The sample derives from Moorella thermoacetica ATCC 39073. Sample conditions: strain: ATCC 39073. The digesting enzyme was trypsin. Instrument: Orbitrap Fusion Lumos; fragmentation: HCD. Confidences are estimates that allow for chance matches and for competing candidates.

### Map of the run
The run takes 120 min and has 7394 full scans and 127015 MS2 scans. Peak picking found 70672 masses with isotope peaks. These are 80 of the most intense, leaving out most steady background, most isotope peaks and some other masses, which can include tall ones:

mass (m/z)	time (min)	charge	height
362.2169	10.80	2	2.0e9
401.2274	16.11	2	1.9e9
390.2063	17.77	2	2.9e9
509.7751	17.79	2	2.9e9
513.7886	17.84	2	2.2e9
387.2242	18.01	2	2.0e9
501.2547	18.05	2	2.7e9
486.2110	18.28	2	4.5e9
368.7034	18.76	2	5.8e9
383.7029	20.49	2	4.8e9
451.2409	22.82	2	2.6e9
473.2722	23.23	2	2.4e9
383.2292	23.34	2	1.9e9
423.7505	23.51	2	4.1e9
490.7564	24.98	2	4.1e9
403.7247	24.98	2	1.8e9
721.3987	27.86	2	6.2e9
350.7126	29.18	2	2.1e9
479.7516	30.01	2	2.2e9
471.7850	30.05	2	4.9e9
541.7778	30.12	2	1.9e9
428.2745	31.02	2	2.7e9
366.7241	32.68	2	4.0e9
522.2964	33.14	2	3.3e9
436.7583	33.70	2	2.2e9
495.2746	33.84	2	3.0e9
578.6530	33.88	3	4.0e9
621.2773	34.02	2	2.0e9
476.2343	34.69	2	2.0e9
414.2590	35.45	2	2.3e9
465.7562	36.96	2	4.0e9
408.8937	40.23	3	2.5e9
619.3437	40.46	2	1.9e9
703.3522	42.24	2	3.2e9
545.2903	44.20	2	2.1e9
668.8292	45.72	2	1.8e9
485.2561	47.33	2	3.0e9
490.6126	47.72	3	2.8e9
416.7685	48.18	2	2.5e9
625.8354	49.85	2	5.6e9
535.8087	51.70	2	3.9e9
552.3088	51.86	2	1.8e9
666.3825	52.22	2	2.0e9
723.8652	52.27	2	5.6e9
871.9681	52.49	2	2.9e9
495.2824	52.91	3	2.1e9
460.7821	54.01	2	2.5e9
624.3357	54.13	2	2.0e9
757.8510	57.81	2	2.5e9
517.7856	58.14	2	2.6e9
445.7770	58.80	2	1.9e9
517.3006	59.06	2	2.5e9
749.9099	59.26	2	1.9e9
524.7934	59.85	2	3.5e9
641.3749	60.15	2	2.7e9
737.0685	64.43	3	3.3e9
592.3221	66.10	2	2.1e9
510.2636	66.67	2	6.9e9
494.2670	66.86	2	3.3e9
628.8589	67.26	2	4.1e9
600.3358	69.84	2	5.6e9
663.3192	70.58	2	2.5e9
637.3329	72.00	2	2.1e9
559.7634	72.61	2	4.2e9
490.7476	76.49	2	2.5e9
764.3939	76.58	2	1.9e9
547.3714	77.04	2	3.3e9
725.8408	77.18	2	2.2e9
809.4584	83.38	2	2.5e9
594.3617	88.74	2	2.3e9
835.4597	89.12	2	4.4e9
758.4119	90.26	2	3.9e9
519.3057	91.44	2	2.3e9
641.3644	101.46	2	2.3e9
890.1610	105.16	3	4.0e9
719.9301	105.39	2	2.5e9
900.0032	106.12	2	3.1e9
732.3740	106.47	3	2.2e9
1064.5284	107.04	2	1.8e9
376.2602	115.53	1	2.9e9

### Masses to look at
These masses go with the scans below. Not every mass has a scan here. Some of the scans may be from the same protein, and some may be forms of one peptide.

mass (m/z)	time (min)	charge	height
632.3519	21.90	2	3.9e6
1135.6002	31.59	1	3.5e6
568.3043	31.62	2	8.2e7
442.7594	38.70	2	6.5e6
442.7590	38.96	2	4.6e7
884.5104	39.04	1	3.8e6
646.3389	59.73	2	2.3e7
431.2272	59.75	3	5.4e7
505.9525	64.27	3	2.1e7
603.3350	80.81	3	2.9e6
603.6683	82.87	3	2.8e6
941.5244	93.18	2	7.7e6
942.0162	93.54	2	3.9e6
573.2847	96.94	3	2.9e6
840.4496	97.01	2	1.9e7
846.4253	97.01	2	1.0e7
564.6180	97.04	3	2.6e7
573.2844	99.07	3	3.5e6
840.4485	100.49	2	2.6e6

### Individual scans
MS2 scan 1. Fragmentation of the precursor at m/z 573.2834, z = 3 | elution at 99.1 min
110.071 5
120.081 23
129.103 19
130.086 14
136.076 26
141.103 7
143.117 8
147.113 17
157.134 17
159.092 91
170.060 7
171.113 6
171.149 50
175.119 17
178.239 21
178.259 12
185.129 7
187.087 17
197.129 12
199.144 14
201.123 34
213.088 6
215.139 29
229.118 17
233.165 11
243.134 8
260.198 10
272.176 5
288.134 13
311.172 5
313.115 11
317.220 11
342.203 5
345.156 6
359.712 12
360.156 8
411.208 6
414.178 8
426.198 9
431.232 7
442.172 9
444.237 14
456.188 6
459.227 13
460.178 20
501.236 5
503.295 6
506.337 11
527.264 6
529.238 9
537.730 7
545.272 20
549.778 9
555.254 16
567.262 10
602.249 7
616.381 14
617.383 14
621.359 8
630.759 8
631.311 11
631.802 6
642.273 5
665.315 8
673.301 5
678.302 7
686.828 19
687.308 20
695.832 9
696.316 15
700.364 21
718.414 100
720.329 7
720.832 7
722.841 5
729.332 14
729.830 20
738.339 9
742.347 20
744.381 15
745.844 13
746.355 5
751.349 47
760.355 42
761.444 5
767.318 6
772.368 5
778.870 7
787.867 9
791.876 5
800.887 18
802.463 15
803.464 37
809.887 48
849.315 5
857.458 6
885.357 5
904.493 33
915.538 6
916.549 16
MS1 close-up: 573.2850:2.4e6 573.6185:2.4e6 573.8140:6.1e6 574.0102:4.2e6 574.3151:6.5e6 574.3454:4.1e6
Interpreted peaks: 147.113 (y1); 260.198 (y2); 317.220 (y3); 549.778 (y10++); 631.311 (y11++); 695.832 (y12++); 760.355 (y13++); 809.887 (y14++); 199.144 (b2); 129.103 (y1-H2O); 130.086 (y1-NH3); 686.828 (y12-H2O++); 751.349 (y13-H2O++); 800.887 (y14-H2O++); 171.149 (a2); 431.232 (int YPGL); 120.081 (Imm-F); 136.076 (Imm-Y)
Peptide: VVEEYPGLFLTDGLK, carrying a calcium ion in place of two protons (+37.947 Da) at an undetermined site
Conf.: good
From: AAA+ ATPase domain-containing protein (Moth_0638, Q2RKS3)

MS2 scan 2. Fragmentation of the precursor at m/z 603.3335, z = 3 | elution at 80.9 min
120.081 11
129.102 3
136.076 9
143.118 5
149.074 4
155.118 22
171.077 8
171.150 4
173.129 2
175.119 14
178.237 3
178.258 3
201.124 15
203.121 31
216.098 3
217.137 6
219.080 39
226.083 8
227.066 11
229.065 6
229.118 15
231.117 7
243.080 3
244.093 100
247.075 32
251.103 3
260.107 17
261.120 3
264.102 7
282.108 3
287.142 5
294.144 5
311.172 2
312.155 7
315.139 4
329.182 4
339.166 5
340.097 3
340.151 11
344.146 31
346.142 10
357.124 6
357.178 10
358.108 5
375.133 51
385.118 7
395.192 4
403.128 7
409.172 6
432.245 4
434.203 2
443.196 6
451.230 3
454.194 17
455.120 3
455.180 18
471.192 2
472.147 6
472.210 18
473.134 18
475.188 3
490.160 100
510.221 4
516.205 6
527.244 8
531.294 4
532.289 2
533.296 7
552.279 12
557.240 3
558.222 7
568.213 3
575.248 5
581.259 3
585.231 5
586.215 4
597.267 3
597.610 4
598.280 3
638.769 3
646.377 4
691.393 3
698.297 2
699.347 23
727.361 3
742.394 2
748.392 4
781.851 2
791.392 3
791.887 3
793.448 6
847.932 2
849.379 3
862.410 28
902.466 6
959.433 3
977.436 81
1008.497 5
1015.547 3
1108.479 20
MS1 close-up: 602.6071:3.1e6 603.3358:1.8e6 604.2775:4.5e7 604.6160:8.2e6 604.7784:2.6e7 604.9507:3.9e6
Interpreted peaks: 432.245 (y4); 533.296 (y5); 646.377 (y6); 793.448 (y7); 748.392 (b6); 902.466 (b8); 1015.547 (b9); 129.102 (y1-H2O); 155.118 (b3-H2O++); 120.081 (Imm-F); 136.076 (Imm-Y)
Peptide: KVVEEYPGLFLTDGLK
Conf.: good
From: AAA+ ATPase domain-containing protein (Moth_0638, Q2RKS3)
Looks chimeric with: VMDYFTFER [z=2] - 175.119 (y1); 231.117 (b2); 346.142 (b3); 451.230 (y3); 552.279 (y4); 699.347 (y5); 862.410 (y6); 977.436 (y7); 1108.479 (y8)

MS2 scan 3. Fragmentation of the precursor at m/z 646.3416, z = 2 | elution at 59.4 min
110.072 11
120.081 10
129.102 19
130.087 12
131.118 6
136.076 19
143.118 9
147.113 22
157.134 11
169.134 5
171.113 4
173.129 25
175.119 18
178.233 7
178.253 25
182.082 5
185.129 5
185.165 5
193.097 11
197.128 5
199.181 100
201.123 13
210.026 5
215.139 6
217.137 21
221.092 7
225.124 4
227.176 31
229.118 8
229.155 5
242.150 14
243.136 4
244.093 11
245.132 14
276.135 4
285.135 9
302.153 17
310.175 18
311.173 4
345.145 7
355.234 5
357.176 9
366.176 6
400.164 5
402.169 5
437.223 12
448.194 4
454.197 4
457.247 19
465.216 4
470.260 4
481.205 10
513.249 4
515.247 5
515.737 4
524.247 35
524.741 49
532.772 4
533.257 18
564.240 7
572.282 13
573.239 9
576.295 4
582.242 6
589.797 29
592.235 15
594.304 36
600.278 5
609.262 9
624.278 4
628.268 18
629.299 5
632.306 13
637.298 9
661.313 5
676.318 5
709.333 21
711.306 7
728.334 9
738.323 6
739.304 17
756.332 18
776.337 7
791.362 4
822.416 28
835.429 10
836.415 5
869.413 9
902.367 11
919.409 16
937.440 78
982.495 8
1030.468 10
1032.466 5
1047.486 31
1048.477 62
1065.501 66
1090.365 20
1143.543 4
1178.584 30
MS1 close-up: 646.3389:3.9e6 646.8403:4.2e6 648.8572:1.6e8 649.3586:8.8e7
Interpreted peaks: 147.113 (y1); 310.175 (y2); 457.247 (y3); 594.304 (y4); 709.333 (y5); 822.416 (y6); 937.440 (y7); 1065.501 (y8); 533.257 (y8++); 1178.584 (y9); 589.797 (y9++); 227.176 (b2); 355.234 (b3); 470.260 (b4); 835.429 (b7); 982.495 (b8); 129.102 (y1-H2O); 130.087 (y1-NH3); 576.295 (y4-H2O); 1047.486 (y8-H2O); 1048.477 (y8-NH3); 524.247 (y8-H2O++); 524.741 (y8-NH3++); 199.181 (a2); 201.123 (int DL-CO); 229.118 (int DL); 242.150 (int LQ); 244.093 (int QD); 285.135 (int HF); 357.176 (int LQD); 366.176 (int LDH); 400.164 (int DHF); 481.205 (int DLDH); 513.249 (int LDHF); 110.072 (Imm-H); 120.081 (Imm-F); 136.076 (Imm-Y)
Peptide: ILQDLDHFYK
Conf.: firm
From: AAA+ ATPase domain-containing protein (Moth_0638, Q2RKS3)

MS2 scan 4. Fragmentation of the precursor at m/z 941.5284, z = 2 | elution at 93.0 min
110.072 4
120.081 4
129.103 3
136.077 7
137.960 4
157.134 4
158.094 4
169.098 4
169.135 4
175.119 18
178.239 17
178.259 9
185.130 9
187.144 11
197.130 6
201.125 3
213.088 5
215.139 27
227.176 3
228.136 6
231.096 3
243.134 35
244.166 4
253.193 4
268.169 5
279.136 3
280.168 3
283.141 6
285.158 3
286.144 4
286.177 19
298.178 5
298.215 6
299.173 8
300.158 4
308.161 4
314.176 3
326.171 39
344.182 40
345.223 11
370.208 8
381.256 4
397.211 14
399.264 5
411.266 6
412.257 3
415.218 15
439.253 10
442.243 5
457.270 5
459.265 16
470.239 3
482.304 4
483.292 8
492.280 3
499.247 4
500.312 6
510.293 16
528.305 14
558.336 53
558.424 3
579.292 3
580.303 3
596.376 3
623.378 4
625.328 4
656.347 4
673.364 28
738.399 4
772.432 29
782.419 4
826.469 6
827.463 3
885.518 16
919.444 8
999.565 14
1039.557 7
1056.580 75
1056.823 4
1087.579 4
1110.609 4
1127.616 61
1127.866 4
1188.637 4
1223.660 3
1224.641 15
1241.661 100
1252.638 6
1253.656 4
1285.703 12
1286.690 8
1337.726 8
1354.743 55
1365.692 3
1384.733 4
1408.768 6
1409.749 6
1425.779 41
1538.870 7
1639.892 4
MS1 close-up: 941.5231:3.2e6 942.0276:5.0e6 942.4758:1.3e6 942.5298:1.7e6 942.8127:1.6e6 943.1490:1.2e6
Interpreted peaks: 175.119 (y1); 345.223 (y3); 459.265 (y4); 558.336 (y5); 673.364 (y6); 772.432 (y7); 885.518 (y8); 999.565 (y9); 1056.580 (y10); 1127.616 (y11); 1241.661 (y12); 1354.743 (y13); 1425.779 (y14); 1538.870 (y15); 1639.892 (y16); 243.134 (b2); 344.182 (b3); 457.270 (b4); 528.305 (b5); 826.469 (b8); 1110.609 (b11); 158.094 (y1-NH3); 442.243 (y4-NH3); 1039.557 (y10-NH3); 1223.660 (y12-H2O); 1224.641 (y12-NH3); 1337.726 (y13-NH3); 1408.768 (y14-NH3); 326.171 (b3-H2O); 439.253 (b4-H2O); 510.293 (b5-H2O); 623.378 (b6-H2O); 738.399 (b7-NH3); 215.139 (a2); 157.134 (int LA-CO); 185.130 (int LA); 213.088 (int ET-H2O); 228.136 (int LN); 231.096 (int ET); 285.158 (int GNI); 286.177 (int TLA); 298.215 (int LAL); 299.173 (int ALN); 370.208 (int ALNA); 412.257 (int LALN); 415.218 (int ETLA)
Peptide: LETLALNAGNIVDVNGLR
Conf.: firm
From: AAA+ ATPase domain-containing protein (Moth_0638, Q2RKS3)

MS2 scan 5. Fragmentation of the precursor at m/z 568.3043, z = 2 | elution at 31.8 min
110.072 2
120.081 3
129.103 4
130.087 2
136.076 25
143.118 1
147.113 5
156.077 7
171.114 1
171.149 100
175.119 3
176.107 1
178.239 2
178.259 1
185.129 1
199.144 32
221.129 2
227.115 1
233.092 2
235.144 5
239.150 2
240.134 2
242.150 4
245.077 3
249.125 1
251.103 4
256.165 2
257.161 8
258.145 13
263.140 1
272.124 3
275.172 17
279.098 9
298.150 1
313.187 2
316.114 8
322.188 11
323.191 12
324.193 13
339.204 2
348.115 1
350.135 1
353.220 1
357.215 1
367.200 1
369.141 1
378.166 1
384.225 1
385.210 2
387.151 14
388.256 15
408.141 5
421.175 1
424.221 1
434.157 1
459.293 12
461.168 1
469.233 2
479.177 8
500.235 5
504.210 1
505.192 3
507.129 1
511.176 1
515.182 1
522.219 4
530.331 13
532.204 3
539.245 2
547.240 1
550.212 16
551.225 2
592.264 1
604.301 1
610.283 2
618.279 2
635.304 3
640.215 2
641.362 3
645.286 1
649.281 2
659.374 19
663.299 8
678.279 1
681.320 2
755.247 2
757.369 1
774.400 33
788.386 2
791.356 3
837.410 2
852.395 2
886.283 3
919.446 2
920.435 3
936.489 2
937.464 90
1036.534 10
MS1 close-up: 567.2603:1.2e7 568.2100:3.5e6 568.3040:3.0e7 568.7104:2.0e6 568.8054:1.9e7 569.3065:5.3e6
Interpreted peaks: 147.113 (y1); 275.172 (y2); 388.256 (y3); 459.293 (y4); 530.331 (y5); 659.374 (y6); 774.400 (y7); 937.464 (y8); 469.233 (y8++); 1036.534 (y9); 199.144 (b2); 129.103 (y1-H2O); 130.087 (y1-NH3); 257.161 (y2-H2O); 258.145 (y2-NH3); 641.362 (y6-H2O); 757.369 (y7-NH3); 919.446 (y8-H2O); 920.435 (y8-NH3); 171.149 (a2); 185.129 (int AI); 235.144 (int VY-CO); 242.150 (int IQ); 245.077 (int DE); 251.103 (int YD-CO); 256.165 (int AAI); 263.140 (int VY); 272.124 (int EAA); 279.098 (int YD); 313.187 (int AIQ); 316.114 (int DEA); 378.166 (int VYD); 384.225 (int AAIQ); 385.210 (int EAAI); 387.151 (int DEAA); 408.141 (int YDE); 479.177 (int YDEA); 136.076 (Imm-Y)
Peptide: VVYDEAAIQK
Conf.: firm
From: AAA+ ATPase domain-containing protein (Moth_0638, Q2RKS3)

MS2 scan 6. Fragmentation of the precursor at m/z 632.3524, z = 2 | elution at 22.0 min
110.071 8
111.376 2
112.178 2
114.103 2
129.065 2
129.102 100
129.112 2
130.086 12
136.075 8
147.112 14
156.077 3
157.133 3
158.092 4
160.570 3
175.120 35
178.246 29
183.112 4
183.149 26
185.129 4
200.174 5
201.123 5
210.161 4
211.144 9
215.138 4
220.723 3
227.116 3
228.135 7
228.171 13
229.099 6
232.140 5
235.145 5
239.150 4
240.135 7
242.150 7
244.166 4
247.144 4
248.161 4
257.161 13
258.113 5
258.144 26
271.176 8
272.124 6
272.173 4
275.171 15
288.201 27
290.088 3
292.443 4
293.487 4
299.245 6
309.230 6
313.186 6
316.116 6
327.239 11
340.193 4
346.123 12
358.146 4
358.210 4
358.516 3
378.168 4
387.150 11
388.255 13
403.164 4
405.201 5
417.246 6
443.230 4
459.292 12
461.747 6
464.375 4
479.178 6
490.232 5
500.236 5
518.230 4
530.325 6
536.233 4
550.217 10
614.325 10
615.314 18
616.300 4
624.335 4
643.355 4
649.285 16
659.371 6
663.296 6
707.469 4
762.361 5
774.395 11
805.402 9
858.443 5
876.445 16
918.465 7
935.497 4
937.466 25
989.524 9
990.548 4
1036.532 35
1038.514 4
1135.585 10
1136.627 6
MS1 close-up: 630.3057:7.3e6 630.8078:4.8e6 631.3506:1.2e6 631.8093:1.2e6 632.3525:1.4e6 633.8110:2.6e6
Against scan 5, the neutral mass is about 128.10 Da heavier. The peaks in common include that scan's y2, y3, y4, y5, y6, y7, y8 and y9. Shifted by that mass: scan 5's b2 to 327.239 (b3 here).
Interpreted peaks: 147.112 (y1); 275.171 (y2); 388.255 (y3); 459.292 (y4); 530.325 (y5); 659.371 (y6); 774.395 (y7); 937.466 (y8); 1036.532 (y9); 1135.585 (y10); 228.171 (b2); 327.239 (b3); 805.402 (b7); 876.445 (b8); 989.524 (b9); 129.102 (y1-H2O); 130.086 (y1-NH3); 257.161 (y2-H2O); 258.144 (y2-NH3); 210.161 (b2-H2O); 211.144 (b2-NH3); 309.230 (b3-H2O); 858.443 (b8-H2O); 200.174 (a2); 299.245 (a3); 272.124 (int EAA); 313.186 (int AIQ); 316.116 (int DEA); 378.168 (int VYD); 387.150 (int DEAA); 479.178 (int YDEA); 136.075 (Imm-Y)
Peptide: KVVYDEAAIQK
Conf.: firm
From: AAA+ ATPase domain-containing protein (Moth_0638, Q2RKS3)

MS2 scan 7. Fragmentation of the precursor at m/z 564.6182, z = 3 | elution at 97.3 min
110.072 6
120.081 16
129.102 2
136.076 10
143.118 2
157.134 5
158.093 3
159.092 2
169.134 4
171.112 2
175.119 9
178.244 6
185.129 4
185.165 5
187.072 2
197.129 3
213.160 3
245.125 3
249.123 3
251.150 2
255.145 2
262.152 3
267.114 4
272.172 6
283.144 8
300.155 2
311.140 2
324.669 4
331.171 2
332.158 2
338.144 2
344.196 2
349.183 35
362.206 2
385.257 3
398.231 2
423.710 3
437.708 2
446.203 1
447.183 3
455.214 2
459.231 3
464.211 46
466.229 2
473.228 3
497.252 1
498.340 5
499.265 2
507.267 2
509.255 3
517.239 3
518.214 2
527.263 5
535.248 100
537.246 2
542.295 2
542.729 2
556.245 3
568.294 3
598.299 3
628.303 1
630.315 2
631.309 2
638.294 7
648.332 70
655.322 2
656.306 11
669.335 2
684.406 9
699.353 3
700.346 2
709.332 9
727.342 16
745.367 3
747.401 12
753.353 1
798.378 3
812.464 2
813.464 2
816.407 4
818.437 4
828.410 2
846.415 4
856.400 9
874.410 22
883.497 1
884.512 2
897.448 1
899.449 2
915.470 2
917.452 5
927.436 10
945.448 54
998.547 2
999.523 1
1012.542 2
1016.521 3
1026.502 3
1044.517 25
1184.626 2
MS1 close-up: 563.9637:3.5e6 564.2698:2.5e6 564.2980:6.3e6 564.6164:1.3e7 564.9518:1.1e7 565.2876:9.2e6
Interpreted peaks: 175.119 (y1); 262.152 (y2); 349.183 (y3); 464.211 (y4); 535.248 (y5); 648.332 (y6); 324.669 (y6++); 747.401 (y7); 818.437 (y8); 527.263 (b4); 656.306 (b5); 727.342 (b6); 874.410 (b7); 437.708 (b7++); 945.448 (b8); 473.228 (b8++); 1044.517 (b9); 158.093 (y1-NH3); 245.125 (y2-NH3); 331.171 (y3-H2O); 332.158 (y3-NH3); 446.203 (y4-H2O); 447.183 (y4-NH3); 517.239 (y5-H2O); 631.309 (y6-NH3); 509.255 (b4-H2O); 638.294 (b5-H2O); 709.332 (b6-H2O); 856.400 (b7-H2O); 927.436 (b8-H2O); 1026.502 (b9-H2O); 249.123 (a2); 362.206 (a3); 499.265 (a4); 846.415 (a7); 917.452 (a8); 1016.521 (a9); 143.118 (int AV-CO); 157.134 (int LA-CO); 171.112 (int AV); 185.129 (int LA); 185.165 (int VL-CO); 187.072 (int AD); 213.160 (int VL); 251.150 (int LH); 300.155 (int LAD); 338.144 (int HEA); 110.072 (Imm-H); 120.081 (Imm-F)
Peptide: EFLHEAFAVLADSSR
Conf.: firm
From: AAA+ ATPase domain-containing protein (Moth_0638, Q2RKS3)

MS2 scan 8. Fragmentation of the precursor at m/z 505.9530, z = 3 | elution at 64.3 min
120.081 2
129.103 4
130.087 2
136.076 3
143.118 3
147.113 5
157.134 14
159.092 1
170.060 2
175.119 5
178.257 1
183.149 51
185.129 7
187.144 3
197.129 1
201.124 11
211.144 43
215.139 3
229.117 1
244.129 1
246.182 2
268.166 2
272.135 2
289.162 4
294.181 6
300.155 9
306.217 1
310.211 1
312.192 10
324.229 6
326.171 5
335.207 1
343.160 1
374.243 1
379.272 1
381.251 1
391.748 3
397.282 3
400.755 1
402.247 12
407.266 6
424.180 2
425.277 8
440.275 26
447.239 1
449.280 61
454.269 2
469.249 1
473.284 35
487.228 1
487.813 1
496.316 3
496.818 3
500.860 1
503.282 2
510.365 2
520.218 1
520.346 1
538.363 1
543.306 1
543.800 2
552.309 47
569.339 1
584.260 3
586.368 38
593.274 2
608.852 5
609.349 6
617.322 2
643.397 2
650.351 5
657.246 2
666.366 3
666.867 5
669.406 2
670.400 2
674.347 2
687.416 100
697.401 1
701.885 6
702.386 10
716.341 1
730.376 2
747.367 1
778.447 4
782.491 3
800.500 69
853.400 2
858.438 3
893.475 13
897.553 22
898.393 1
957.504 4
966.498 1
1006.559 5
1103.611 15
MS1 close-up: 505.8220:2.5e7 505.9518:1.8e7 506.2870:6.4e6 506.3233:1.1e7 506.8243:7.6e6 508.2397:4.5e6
Interpreted peaks: 147.113 (y1); 246.182 (y2); 374.243 (y3); 503.282 (y4); 650.351 (y5); 778.447 (y6); 893.475 (y7); 447.239 (y7++); 1006.559 (y8); 1103.611 (y9); 552.309 (y9++); 608.852 (y10++); 666.366 (y11++); 701.885 (y12++); 185.129 (b2); 300.155 (b3); 129.103 (y1-H2O); 130.087 (y1-NH3); 543.306 (y9-H2O++); 543.800 (y9-NH3++); 157.134 (a2); 120.081 (Imm-F); 609.349 (y10++ 13C); 666.867 (y11++ 13C); 702.386 (y12++ 13C)
Peptide: LADIPIDKFEQVK
Conf.: firm
From: AAA+ ATPase domain-containing protein (Moth_0638, Q2RKS3)
Looks chimeric with: LPLTLAINR [z=2] - 175.119 (y1); 211.144 (b2); 289.162 (y2); 324.229 (b3); 402.247 (y3); 425.277 (b4); 473.284 (y4); 538.363 (b5); 586.368 (y5); 687.416 (y6); 800.500 (y7); 897.553 (y8)

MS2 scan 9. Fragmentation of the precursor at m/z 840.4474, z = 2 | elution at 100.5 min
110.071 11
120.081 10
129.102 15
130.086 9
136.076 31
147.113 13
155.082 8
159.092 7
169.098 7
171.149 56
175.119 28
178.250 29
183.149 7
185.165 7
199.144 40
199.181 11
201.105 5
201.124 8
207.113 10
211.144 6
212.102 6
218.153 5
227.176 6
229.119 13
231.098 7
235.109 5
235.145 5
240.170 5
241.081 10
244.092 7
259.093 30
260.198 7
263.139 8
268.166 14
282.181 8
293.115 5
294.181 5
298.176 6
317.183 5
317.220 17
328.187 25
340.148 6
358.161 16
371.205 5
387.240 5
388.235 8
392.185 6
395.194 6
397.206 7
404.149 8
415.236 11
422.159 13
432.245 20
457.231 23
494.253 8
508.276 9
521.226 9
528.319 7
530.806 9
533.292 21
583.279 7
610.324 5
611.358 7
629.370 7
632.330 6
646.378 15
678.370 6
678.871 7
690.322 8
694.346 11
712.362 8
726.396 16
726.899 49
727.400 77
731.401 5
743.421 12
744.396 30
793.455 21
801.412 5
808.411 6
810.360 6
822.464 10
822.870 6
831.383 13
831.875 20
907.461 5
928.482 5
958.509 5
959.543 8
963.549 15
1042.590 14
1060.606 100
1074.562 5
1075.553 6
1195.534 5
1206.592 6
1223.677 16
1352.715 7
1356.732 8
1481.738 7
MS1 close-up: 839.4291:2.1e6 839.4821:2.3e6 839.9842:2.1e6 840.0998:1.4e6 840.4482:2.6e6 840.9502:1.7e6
Compared with scan 1, this peptide measures about 37.95 Da lighter. The peaks in common include that scan's b2, y1, y2 and y3. Moved by the same mass, divided by the ion's charge: that scan's y10++ to 530.806.
Interpreted peaks: 147.113 (y1); 260.198 (y2); 317.220 (y3); 432.245 (y4); 533.292 (y5); 646.378 (y6); 793.455 (y7); 963.549 (y9); 1060.606 (y10); 530.806 (y10++); 1223.677 (y11); 1352.715 (y12); 1481.738 (y13); 199.144 (b2); 328.187 (b3); 457.231 (b4); 129.102 (y1-H2O); 130.086 (y1-NH3); 1042.590 (y10-H2O); 171.149 (a2); 268.166 (int PGL); 340.148 (int VEE-H2O); 358.161 (int VEE); 404.149 (int EEY-H2O); 415.236 (int PGLF); 422.159 (int EEY); 521.226 (int VEEY); 528.319 (int PGLFL); 629.370 (int PGLFLT); 120.081 (Imm-F); 136.076 (Imm-Y)
Peptide: VVEEYPGLFLTDGLK
Conf.: firm
From: AAA+ ATPase domain-containing protein (Moth_0638, Q2RKS3)

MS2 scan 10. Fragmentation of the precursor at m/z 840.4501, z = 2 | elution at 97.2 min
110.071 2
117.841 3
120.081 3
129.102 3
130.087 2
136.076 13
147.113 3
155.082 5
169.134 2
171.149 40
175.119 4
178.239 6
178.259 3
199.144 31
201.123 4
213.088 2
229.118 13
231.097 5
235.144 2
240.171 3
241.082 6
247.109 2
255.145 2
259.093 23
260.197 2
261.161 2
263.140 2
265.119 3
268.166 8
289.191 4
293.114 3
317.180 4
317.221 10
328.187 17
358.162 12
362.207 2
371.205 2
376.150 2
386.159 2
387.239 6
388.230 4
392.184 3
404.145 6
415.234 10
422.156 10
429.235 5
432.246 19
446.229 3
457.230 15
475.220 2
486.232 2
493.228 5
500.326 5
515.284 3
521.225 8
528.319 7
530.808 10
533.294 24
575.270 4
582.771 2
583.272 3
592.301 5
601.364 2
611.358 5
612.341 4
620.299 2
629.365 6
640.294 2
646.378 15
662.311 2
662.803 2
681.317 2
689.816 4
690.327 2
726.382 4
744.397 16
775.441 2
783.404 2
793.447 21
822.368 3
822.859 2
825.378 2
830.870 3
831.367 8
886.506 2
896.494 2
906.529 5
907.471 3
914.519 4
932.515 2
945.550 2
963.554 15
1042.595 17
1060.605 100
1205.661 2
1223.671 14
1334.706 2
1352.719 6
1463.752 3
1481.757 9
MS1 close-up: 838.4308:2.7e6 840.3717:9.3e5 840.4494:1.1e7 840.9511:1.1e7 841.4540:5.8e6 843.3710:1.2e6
The same precursor as scan 9, but 3 min earlier. The peaks in common include scan 9's y6, y7, y9, y10, y10++, y11, y12 and y13.
Interpreted peaks: 147.113 (y1); 260.197 (y2); 317.221 (y3); 432.246 (y4); 533.294 (y5); 646.378 (y6); 793.447 (y7); 906.529 (y8); 963.554 (y9); 1060.605 (y10); 530.808 (y10++); 1223.671 (y11); 612.341 (y11++); 1352.719 (y12); 1481.757 (y13); 199.144 (b2); 328.187 (b3); 457.230 (b4); 620.299 (b5); 129.102 (y1-H2O); 130.087 (y1-NH3); 515.284 (y5-H2O); 775.441 (y7-H2O); 945.550 (y9-H2O); 1042.595 (y10-H2O); 1205.661 (y11-H2O); 1334.706 (y12-H2O); 1463.752 (y13-H2O); 171.149 (a2); 429.235 (a4); 592.301 (a5); 155.082 (int PG); 201.123 (int VE-CO); 229.118 (int VE); 231.097 (int EE-CO); 241.082 (int EE-H2O); 259.093 (int EE); 261.161 (int LF); 265.119 (int EY-CO); 268.166 (int PGL); 293.114 (int EY); 358.162 (int VEE); 362.207 (int FLT); 404.145 (int EEY-H2O); 415.234 (int PGLF); 422.156 (int EEY); 521.225 (int VEEY); 528.319 (int PGLFL); 629.365 (int PGLFLT); 120.081 (Imm-F); 136.076 (Imm-Y)
Peptide: VVEEYPGLFLTDGLK
Conf.: firm
From: AAA+ ATPase domain-containing protein (Moth_0638, Q2RKS3)

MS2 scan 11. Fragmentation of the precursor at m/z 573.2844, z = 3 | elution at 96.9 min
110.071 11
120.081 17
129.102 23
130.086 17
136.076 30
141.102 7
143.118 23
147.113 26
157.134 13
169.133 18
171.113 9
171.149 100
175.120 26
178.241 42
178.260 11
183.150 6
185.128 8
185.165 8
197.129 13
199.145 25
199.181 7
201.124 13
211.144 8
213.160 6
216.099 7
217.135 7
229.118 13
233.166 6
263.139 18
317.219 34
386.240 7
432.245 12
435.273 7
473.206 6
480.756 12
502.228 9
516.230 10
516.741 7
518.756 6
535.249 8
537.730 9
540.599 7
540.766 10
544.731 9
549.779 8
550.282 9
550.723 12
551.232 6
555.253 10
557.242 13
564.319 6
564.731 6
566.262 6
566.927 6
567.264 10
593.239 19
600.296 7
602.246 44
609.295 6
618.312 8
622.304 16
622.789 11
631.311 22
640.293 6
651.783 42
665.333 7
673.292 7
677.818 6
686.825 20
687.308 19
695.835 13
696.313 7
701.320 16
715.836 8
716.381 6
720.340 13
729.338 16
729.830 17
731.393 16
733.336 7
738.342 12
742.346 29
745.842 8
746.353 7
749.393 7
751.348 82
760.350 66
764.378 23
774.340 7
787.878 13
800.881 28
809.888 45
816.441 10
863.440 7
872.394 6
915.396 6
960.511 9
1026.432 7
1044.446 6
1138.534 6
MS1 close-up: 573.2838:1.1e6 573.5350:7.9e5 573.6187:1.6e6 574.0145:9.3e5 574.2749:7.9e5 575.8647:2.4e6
Same precursor as scan 1, but 2 min earlier. Shared peaks include scan 1's b2, y1, y3, y10++, y11++, y12++, y13++ and y14++.
Interpreted peaks: 147.113 (y1); 317.219 (y3); 549.779 (y10++); 631.311 (y11++); 695.835 (y12++); 760.350 (y13++); 809.888 (y14++); 199.145 (b2); 129.102 (y1-H2O); 130.086 (y1-NH3); 622.304 (y11-H2O++); 686.825 (y12-H2O++); 751.348 (y13-H2O++); 800.881 (y14-H2O++); 171.149 (a2); 120.081 (Imm-F); 136.076 (Imm-Y); 550.282 (y10++ 13C)
Peptide: VVEEYPGLFLTDGLK plus a calcium ion in place of two protons (+37.947 Da), site not determined
Conf.: good
From: AAA+ ATPase domain-containing protein (Moth_0638, Q2RKS3)

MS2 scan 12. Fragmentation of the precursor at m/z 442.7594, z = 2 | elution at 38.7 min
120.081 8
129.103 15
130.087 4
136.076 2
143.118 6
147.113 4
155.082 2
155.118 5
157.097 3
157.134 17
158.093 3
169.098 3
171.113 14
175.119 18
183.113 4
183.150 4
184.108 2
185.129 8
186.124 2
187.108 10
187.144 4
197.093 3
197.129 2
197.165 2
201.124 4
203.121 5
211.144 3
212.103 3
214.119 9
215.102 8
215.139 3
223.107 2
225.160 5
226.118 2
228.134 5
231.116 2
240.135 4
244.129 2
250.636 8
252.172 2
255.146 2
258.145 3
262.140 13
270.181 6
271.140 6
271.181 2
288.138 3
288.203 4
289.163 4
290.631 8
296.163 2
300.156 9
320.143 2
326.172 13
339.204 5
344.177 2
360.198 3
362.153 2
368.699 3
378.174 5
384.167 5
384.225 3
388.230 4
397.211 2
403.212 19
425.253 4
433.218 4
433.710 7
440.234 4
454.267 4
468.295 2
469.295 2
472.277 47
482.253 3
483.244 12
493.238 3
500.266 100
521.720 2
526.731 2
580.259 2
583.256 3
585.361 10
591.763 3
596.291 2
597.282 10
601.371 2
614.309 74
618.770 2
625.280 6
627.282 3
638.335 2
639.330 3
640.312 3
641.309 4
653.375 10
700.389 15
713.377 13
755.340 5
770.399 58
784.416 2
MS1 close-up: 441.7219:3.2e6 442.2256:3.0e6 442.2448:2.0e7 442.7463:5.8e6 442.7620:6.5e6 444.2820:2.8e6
Relative to scan 8, the neutral mass is about 631.33 Da lighter. The peaks in common include that scan's b2, b3 and y1. Shifted by that mass: that scan's y7 to 262.140 (y2 here), y9 to 472.277 (y4 here).
Interpreted peaks: 147.113 (y1); 262.140 (y2); 472.277 (y4); 585.361 (y5); 700.389 (y6); 185.129 (b2); 300.156 (b3); 129.103 (y1-H2O); 130.087 (y1-NH3); 244.129 (y2-H2O); 454.267 (y4-H2O); 157.134 (a2)
Peptide: LADIPIDK
Conf.: firm
From: AAA+ ATPase domain-containing protein (Moth_0638, Q2RKS3)

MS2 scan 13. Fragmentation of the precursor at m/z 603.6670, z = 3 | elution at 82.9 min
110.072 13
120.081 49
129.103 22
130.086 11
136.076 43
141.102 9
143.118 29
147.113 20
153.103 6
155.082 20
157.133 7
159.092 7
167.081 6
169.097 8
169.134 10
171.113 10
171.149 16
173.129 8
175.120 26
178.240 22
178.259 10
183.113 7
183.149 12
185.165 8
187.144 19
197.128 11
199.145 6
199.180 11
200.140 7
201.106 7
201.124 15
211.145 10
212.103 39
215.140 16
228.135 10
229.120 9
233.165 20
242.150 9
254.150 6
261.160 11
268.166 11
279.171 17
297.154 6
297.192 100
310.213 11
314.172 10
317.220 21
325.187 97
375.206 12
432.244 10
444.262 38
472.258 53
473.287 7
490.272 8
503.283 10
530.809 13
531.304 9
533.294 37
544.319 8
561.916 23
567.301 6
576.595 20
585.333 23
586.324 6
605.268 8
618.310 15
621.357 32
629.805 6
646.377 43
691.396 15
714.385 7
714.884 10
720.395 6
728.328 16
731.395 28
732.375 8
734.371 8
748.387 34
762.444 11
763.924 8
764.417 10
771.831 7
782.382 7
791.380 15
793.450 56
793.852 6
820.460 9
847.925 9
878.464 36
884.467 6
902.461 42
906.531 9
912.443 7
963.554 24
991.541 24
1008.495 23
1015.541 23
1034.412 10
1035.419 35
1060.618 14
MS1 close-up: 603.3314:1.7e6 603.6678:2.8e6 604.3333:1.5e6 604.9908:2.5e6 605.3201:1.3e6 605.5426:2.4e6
Interpreted peaks: 147.113 (y1); 317.220 (y3); 432.244 (y4); 533.294 (y5); 646.377 (y6); 793.450 (y7); 906.531 (y8); 963.554 (y9); 1060.618 (y10); 530.809 (y10++); 585.333 (b5); 748.387 (b6); 902.461 (b8); 1015.541 (b9); 129.103 (y1-H2O); 130.086 (y1-NH3); 732.375 (y13-H2O++); 211.145 (b2-NH3); 310.213 (b3-NH3); 884.467 (b8-H2O); 720.395 (a6); 268.166 (int PGL); 120.081 (Imm-F); 136.076 (Imm-Y)
Peptide: KVVEEYPGLFLTDGLK isolated at M+1
Conf.: firm
From: AAA+ ATPase domain-containing protein (Moth_0638, Q2RKS3)

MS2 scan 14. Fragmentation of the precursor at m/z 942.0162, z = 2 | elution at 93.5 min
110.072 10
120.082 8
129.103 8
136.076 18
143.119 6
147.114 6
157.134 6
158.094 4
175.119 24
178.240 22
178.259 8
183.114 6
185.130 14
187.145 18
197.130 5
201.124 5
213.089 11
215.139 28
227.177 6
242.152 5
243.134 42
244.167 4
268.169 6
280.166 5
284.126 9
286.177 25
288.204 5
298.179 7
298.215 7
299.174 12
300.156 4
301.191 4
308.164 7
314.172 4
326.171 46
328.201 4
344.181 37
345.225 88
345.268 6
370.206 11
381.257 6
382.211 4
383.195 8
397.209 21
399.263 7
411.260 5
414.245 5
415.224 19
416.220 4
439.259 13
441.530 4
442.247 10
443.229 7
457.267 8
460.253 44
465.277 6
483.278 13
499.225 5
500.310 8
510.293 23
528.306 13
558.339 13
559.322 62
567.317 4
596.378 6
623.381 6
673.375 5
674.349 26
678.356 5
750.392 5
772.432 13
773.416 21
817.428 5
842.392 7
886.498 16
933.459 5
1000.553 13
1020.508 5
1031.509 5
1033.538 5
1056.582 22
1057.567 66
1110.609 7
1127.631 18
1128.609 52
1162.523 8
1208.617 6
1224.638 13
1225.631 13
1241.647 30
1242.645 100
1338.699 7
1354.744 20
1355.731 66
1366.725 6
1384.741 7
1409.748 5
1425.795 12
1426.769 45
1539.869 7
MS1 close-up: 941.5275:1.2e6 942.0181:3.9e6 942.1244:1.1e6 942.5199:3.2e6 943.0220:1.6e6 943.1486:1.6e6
Compared with scan 4, this peptide measures about 0.98 Da heavier. Shared peaks include scan 4's b2, b3, b4, b5, b11, y1 and y3. Shifted by that mass: that scan's y5 to 559.322, y6 to 674.349, y7 to 773.416, y8 to 886.498, y9 to 1000.553.
Interpreted peaks: 175.119 (y1); 288.204 (y2); 345.225 (y3); 460.253 (y4); 559.322 (y5); 674.349 (y6); 773.416 (y7); 886.498 (y8); 1000.553 (y9); 1057.567 (y10); 1128.609 (y11); 1242.645 (y12); 1355.731 (y13); 1426.769 (y14); 1539.869 (y15); 243.134 (b2); 344.181 (b3); 457.267 (b4); 528.306 (b5); 1110.609 (b11); 158.094 (y1-NH3); 328.201 (y3-NH3); 443.229 (y4-NH3); 1224.638 (y12-H2O); 1225.631 (y12-NH3); 1338.699 (y13-NH3); 1409.748 (y14-NH3); 326.171 (b3-H2O); 439.259 (b4-H2O); 510.293 (b5-H2O); 623.381 (b6-H2O); 215.139 (a2); 500.310 (a5); 157.134 (int LA-CO); 185.130 (int LA); 268.169 (int TLA-H2O); 286.177 (int TLA); 298.215 (int LAL); 299.174 (int ALN); 314.172 (int VDV); 370.206 (int ALNA); 399.263 (int TLAL)
Peptide: LETLALNAGNIVDVN(+0.98)GLR
Conf.: firm
From: AAA+ ATPase domain-containing protein (Moth_0638, Q2RKS3)

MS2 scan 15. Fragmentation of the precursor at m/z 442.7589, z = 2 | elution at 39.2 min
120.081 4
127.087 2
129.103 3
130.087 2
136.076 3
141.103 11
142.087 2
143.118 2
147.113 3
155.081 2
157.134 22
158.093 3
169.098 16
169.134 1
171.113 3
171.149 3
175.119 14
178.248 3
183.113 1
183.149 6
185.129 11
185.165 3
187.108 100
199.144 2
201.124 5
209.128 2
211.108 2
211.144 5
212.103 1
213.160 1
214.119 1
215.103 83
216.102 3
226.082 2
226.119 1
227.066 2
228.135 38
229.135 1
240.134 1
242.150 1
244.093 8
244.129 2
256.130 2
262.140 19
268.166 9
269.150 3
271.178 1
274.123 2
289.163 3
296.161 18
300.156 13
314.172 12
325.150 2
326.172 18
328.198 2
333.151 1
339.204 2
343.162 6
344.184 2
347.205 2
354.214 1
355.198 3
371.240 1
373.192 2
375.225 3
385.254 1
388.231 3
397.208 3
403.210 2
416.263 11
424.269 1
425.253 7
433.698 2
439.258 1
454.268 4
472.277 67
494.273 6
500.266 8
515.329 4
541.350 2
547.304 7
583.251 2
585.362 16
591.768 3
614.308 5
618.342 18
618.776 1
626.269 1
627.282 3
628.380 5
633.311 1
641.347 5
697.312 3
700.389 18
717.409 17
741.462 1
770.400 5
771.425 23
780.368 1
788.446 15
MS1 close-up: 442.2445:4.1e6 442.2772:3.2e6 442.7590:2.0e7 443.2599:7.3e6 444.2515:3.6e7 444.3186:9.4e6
Same precursor as scan 12 and at about the same time. The peaks in common include scan 12's b2, b3, y1, y2, y4, y5 and y6.
Interpreted peaks: 147.113 (y1); 262.140 (y2); 375.225 (y3); 472.277 (y4); 585.362 (y5); 700.389 (y6); 771.425 (y7); 185.129 (b2); 300.156 (b3); 129.103 (y1-H2O); 130.087 (y1-NH3); 244.129 (y2-H2O); 454.268 (y4-H2O); 157.134 (a2); 326.172 (int DIP); 397.208 (int ADIP); 439.258 (int DIPI)
Peptide: LADIPIDK
Conf.: firm
From: AAA+ ATPase domain-containing protein (Moth_0638, Q2RKS3)

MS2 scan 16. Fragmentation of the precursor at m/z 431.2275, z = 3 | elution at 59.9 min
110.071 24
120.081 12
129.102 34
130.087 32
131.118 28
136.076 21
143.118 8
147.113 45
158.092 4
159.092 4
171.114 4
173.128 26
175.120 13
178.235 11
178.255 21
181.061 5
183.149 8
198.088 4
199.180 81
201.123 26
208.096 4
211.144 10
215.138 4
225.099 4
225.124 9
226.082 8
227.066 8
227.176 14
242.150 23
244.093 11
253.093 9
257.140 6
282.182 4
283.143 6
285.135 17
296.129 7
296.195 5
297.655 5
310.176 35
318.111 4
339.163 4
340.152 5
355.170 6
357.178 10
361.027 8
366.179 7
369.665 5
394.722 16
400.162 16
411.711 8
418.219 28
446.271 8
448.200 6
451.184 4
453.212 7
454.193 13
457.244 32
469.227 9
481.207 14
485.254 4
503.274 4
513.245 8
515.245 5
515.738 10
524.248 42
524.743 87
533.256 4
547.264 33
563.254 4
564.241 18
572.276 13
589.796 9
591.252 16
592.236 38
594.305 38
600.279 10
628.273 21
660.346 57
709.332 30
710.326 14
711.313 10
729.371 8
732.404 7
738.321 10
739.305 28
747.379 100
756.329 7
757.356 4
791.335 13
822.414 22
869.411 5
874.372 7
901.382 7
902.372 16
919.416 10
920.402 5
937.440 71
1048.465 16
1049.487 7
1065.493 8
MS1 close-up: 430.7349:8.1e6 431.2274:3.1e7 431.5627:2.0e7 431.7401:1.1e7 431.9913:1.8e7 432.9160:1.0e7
Same neutral mass as scan 3, in a different charge state and at about the same time. Recurring here: that scan's y3, y4, y5, y6, y7, y8, y8++ and y9++.
Interpreted peaks: 147.113 (y1); 310.176 (y2); 457.244 (y3); 594.305 (y4); 297.655 (y4++); 709.332 (y5); 355.170 (y5++); 822.414 (y6); 411.711 (y6++); 937.440 (y7); 469.227 (y7++); 1065.493 (y8); 533.256 (y8++); 589.796 (y9++); 227.176 (b2); 418.219 (b7++); 129.102 (y1-H2O); 130.087 (y1-NH3); 1048.465 (y8-NH3); 524.248 (y8-H2O++); 524.743 (y8-NH3++); 199.180 (a2); 225.099 (int DH-CO); 242.150 (int LQ); 244.093 (int QD); 253.093 (int DH); 257.140 (int HF-CO); 285.135 (int HF); 357.178 (int LQD); 366.179 (int LDH); 400.162 (int DHF); 448.200 (int HFY); 481.207 (int DLDH); 513.245 (int LDHF); 110.071 (Imm-H); 120.081 (Imm-F); 136.076 (Imm-Y)
Peptide: ILQDLDHFYK
Conf.: firm
From: AAA+ ATPase domain-containing protein (Moth_0638, Q2RKS3)

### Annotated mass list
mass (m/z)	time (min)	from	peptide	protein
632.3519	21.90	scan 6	KVVYDEAAIQK	AAA+ ATPase domain-containing protein (Q2RKS3)
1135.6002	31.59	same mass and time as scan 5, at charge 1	VVYDEAAIQK	AAA+ ATPase domain-containing protein (Q2RKS3)
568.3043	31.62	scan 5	VVYDEAAIQK	AAA+ ATPase domain-containing protein (Q2RKS3)
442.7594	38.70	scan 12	LADIPIDK	AAA+ ATPase domain-containing protein (Q2RKS3)
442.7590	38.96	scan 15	LADIPIDK	AAA+ ATPase domain-containing protein (Q2RKS3)
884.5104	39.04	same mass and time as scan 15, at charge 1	LADIPIDK	AAA+ ATPase domain-containing protein (Q2RKS3)
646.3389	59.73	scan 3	ILQDLDHFYK	AAA+ ATPase domain-containing protein (Q2RKS3)
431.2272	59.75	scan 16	ILQDLDHFYK	AAA+ ATPase domain-containing protein (Q2RKS3)
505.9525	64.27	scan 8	LADIPIDKFEQVK	AAA+ ATPase domain-containing protein (Q2RKS3)
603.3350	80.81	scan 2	KVVEEYPGLFLTDGLK	AAA+ ATPase domain-containing protein (Q2RKS3)
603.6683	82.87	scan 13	KVVEEYPGLFLTDGLK isolated at M+1	AAA+ ATPase domain-containing protein (Q2RKS3)
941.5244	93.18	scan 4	LETLALNAGNIVDVNGLR	AAA+ ATPase domain-containing protein (Q2RKS3)
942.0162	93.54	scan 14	LETLALNAGNIVDVN(+0.98)GLR	AAA+ ATPase domain-containing protein (Q2RKS3)
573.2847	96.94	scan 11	VVEEYPGLFLTDGLK plus a calcium ion in place of two protons (+37.947 Da), site not determined	AAA+ ATPase domain-containing protein (Q2RKS3)
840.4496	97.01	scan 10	VVEEYPGLFLTDGLK	AAA+ ATPase domain-containing protein (Q2RKS3)
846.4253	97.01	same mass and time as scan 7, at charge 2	EFLHEAFAVLADSSR	AAA+ ATPase domain-containing protein (Q2RKS3)
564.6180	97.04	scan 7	EFLHEAFAVLADSSR	AAA+ ATPase domain-containing protein (Q2RKS3)
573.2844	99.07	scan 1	VVEEYPGLFLTDGLK with a calcium ion in place of two protons (+37.947 Da) (unlocalised)	AAA+ ATPase domain-containing protein (Q2RKS3)
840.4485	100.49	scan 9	VVEEYPGLFLTDGLK	AAA+ ATPase domain-containing protein (Q2RKS3)

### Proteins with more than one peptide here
- Scans 1, 2, 3, 4, 5, 6, 7, 8, 9, 10, 11, 12, 13, 14, 15 and 16: 9 peptides of AAA+ ATPase domain-containing protein (Moth_0638, Q2RKS3). These scans cover residues 849-866, 872-884, 891-901, 908-917 and 935-965 of its 1203 residues.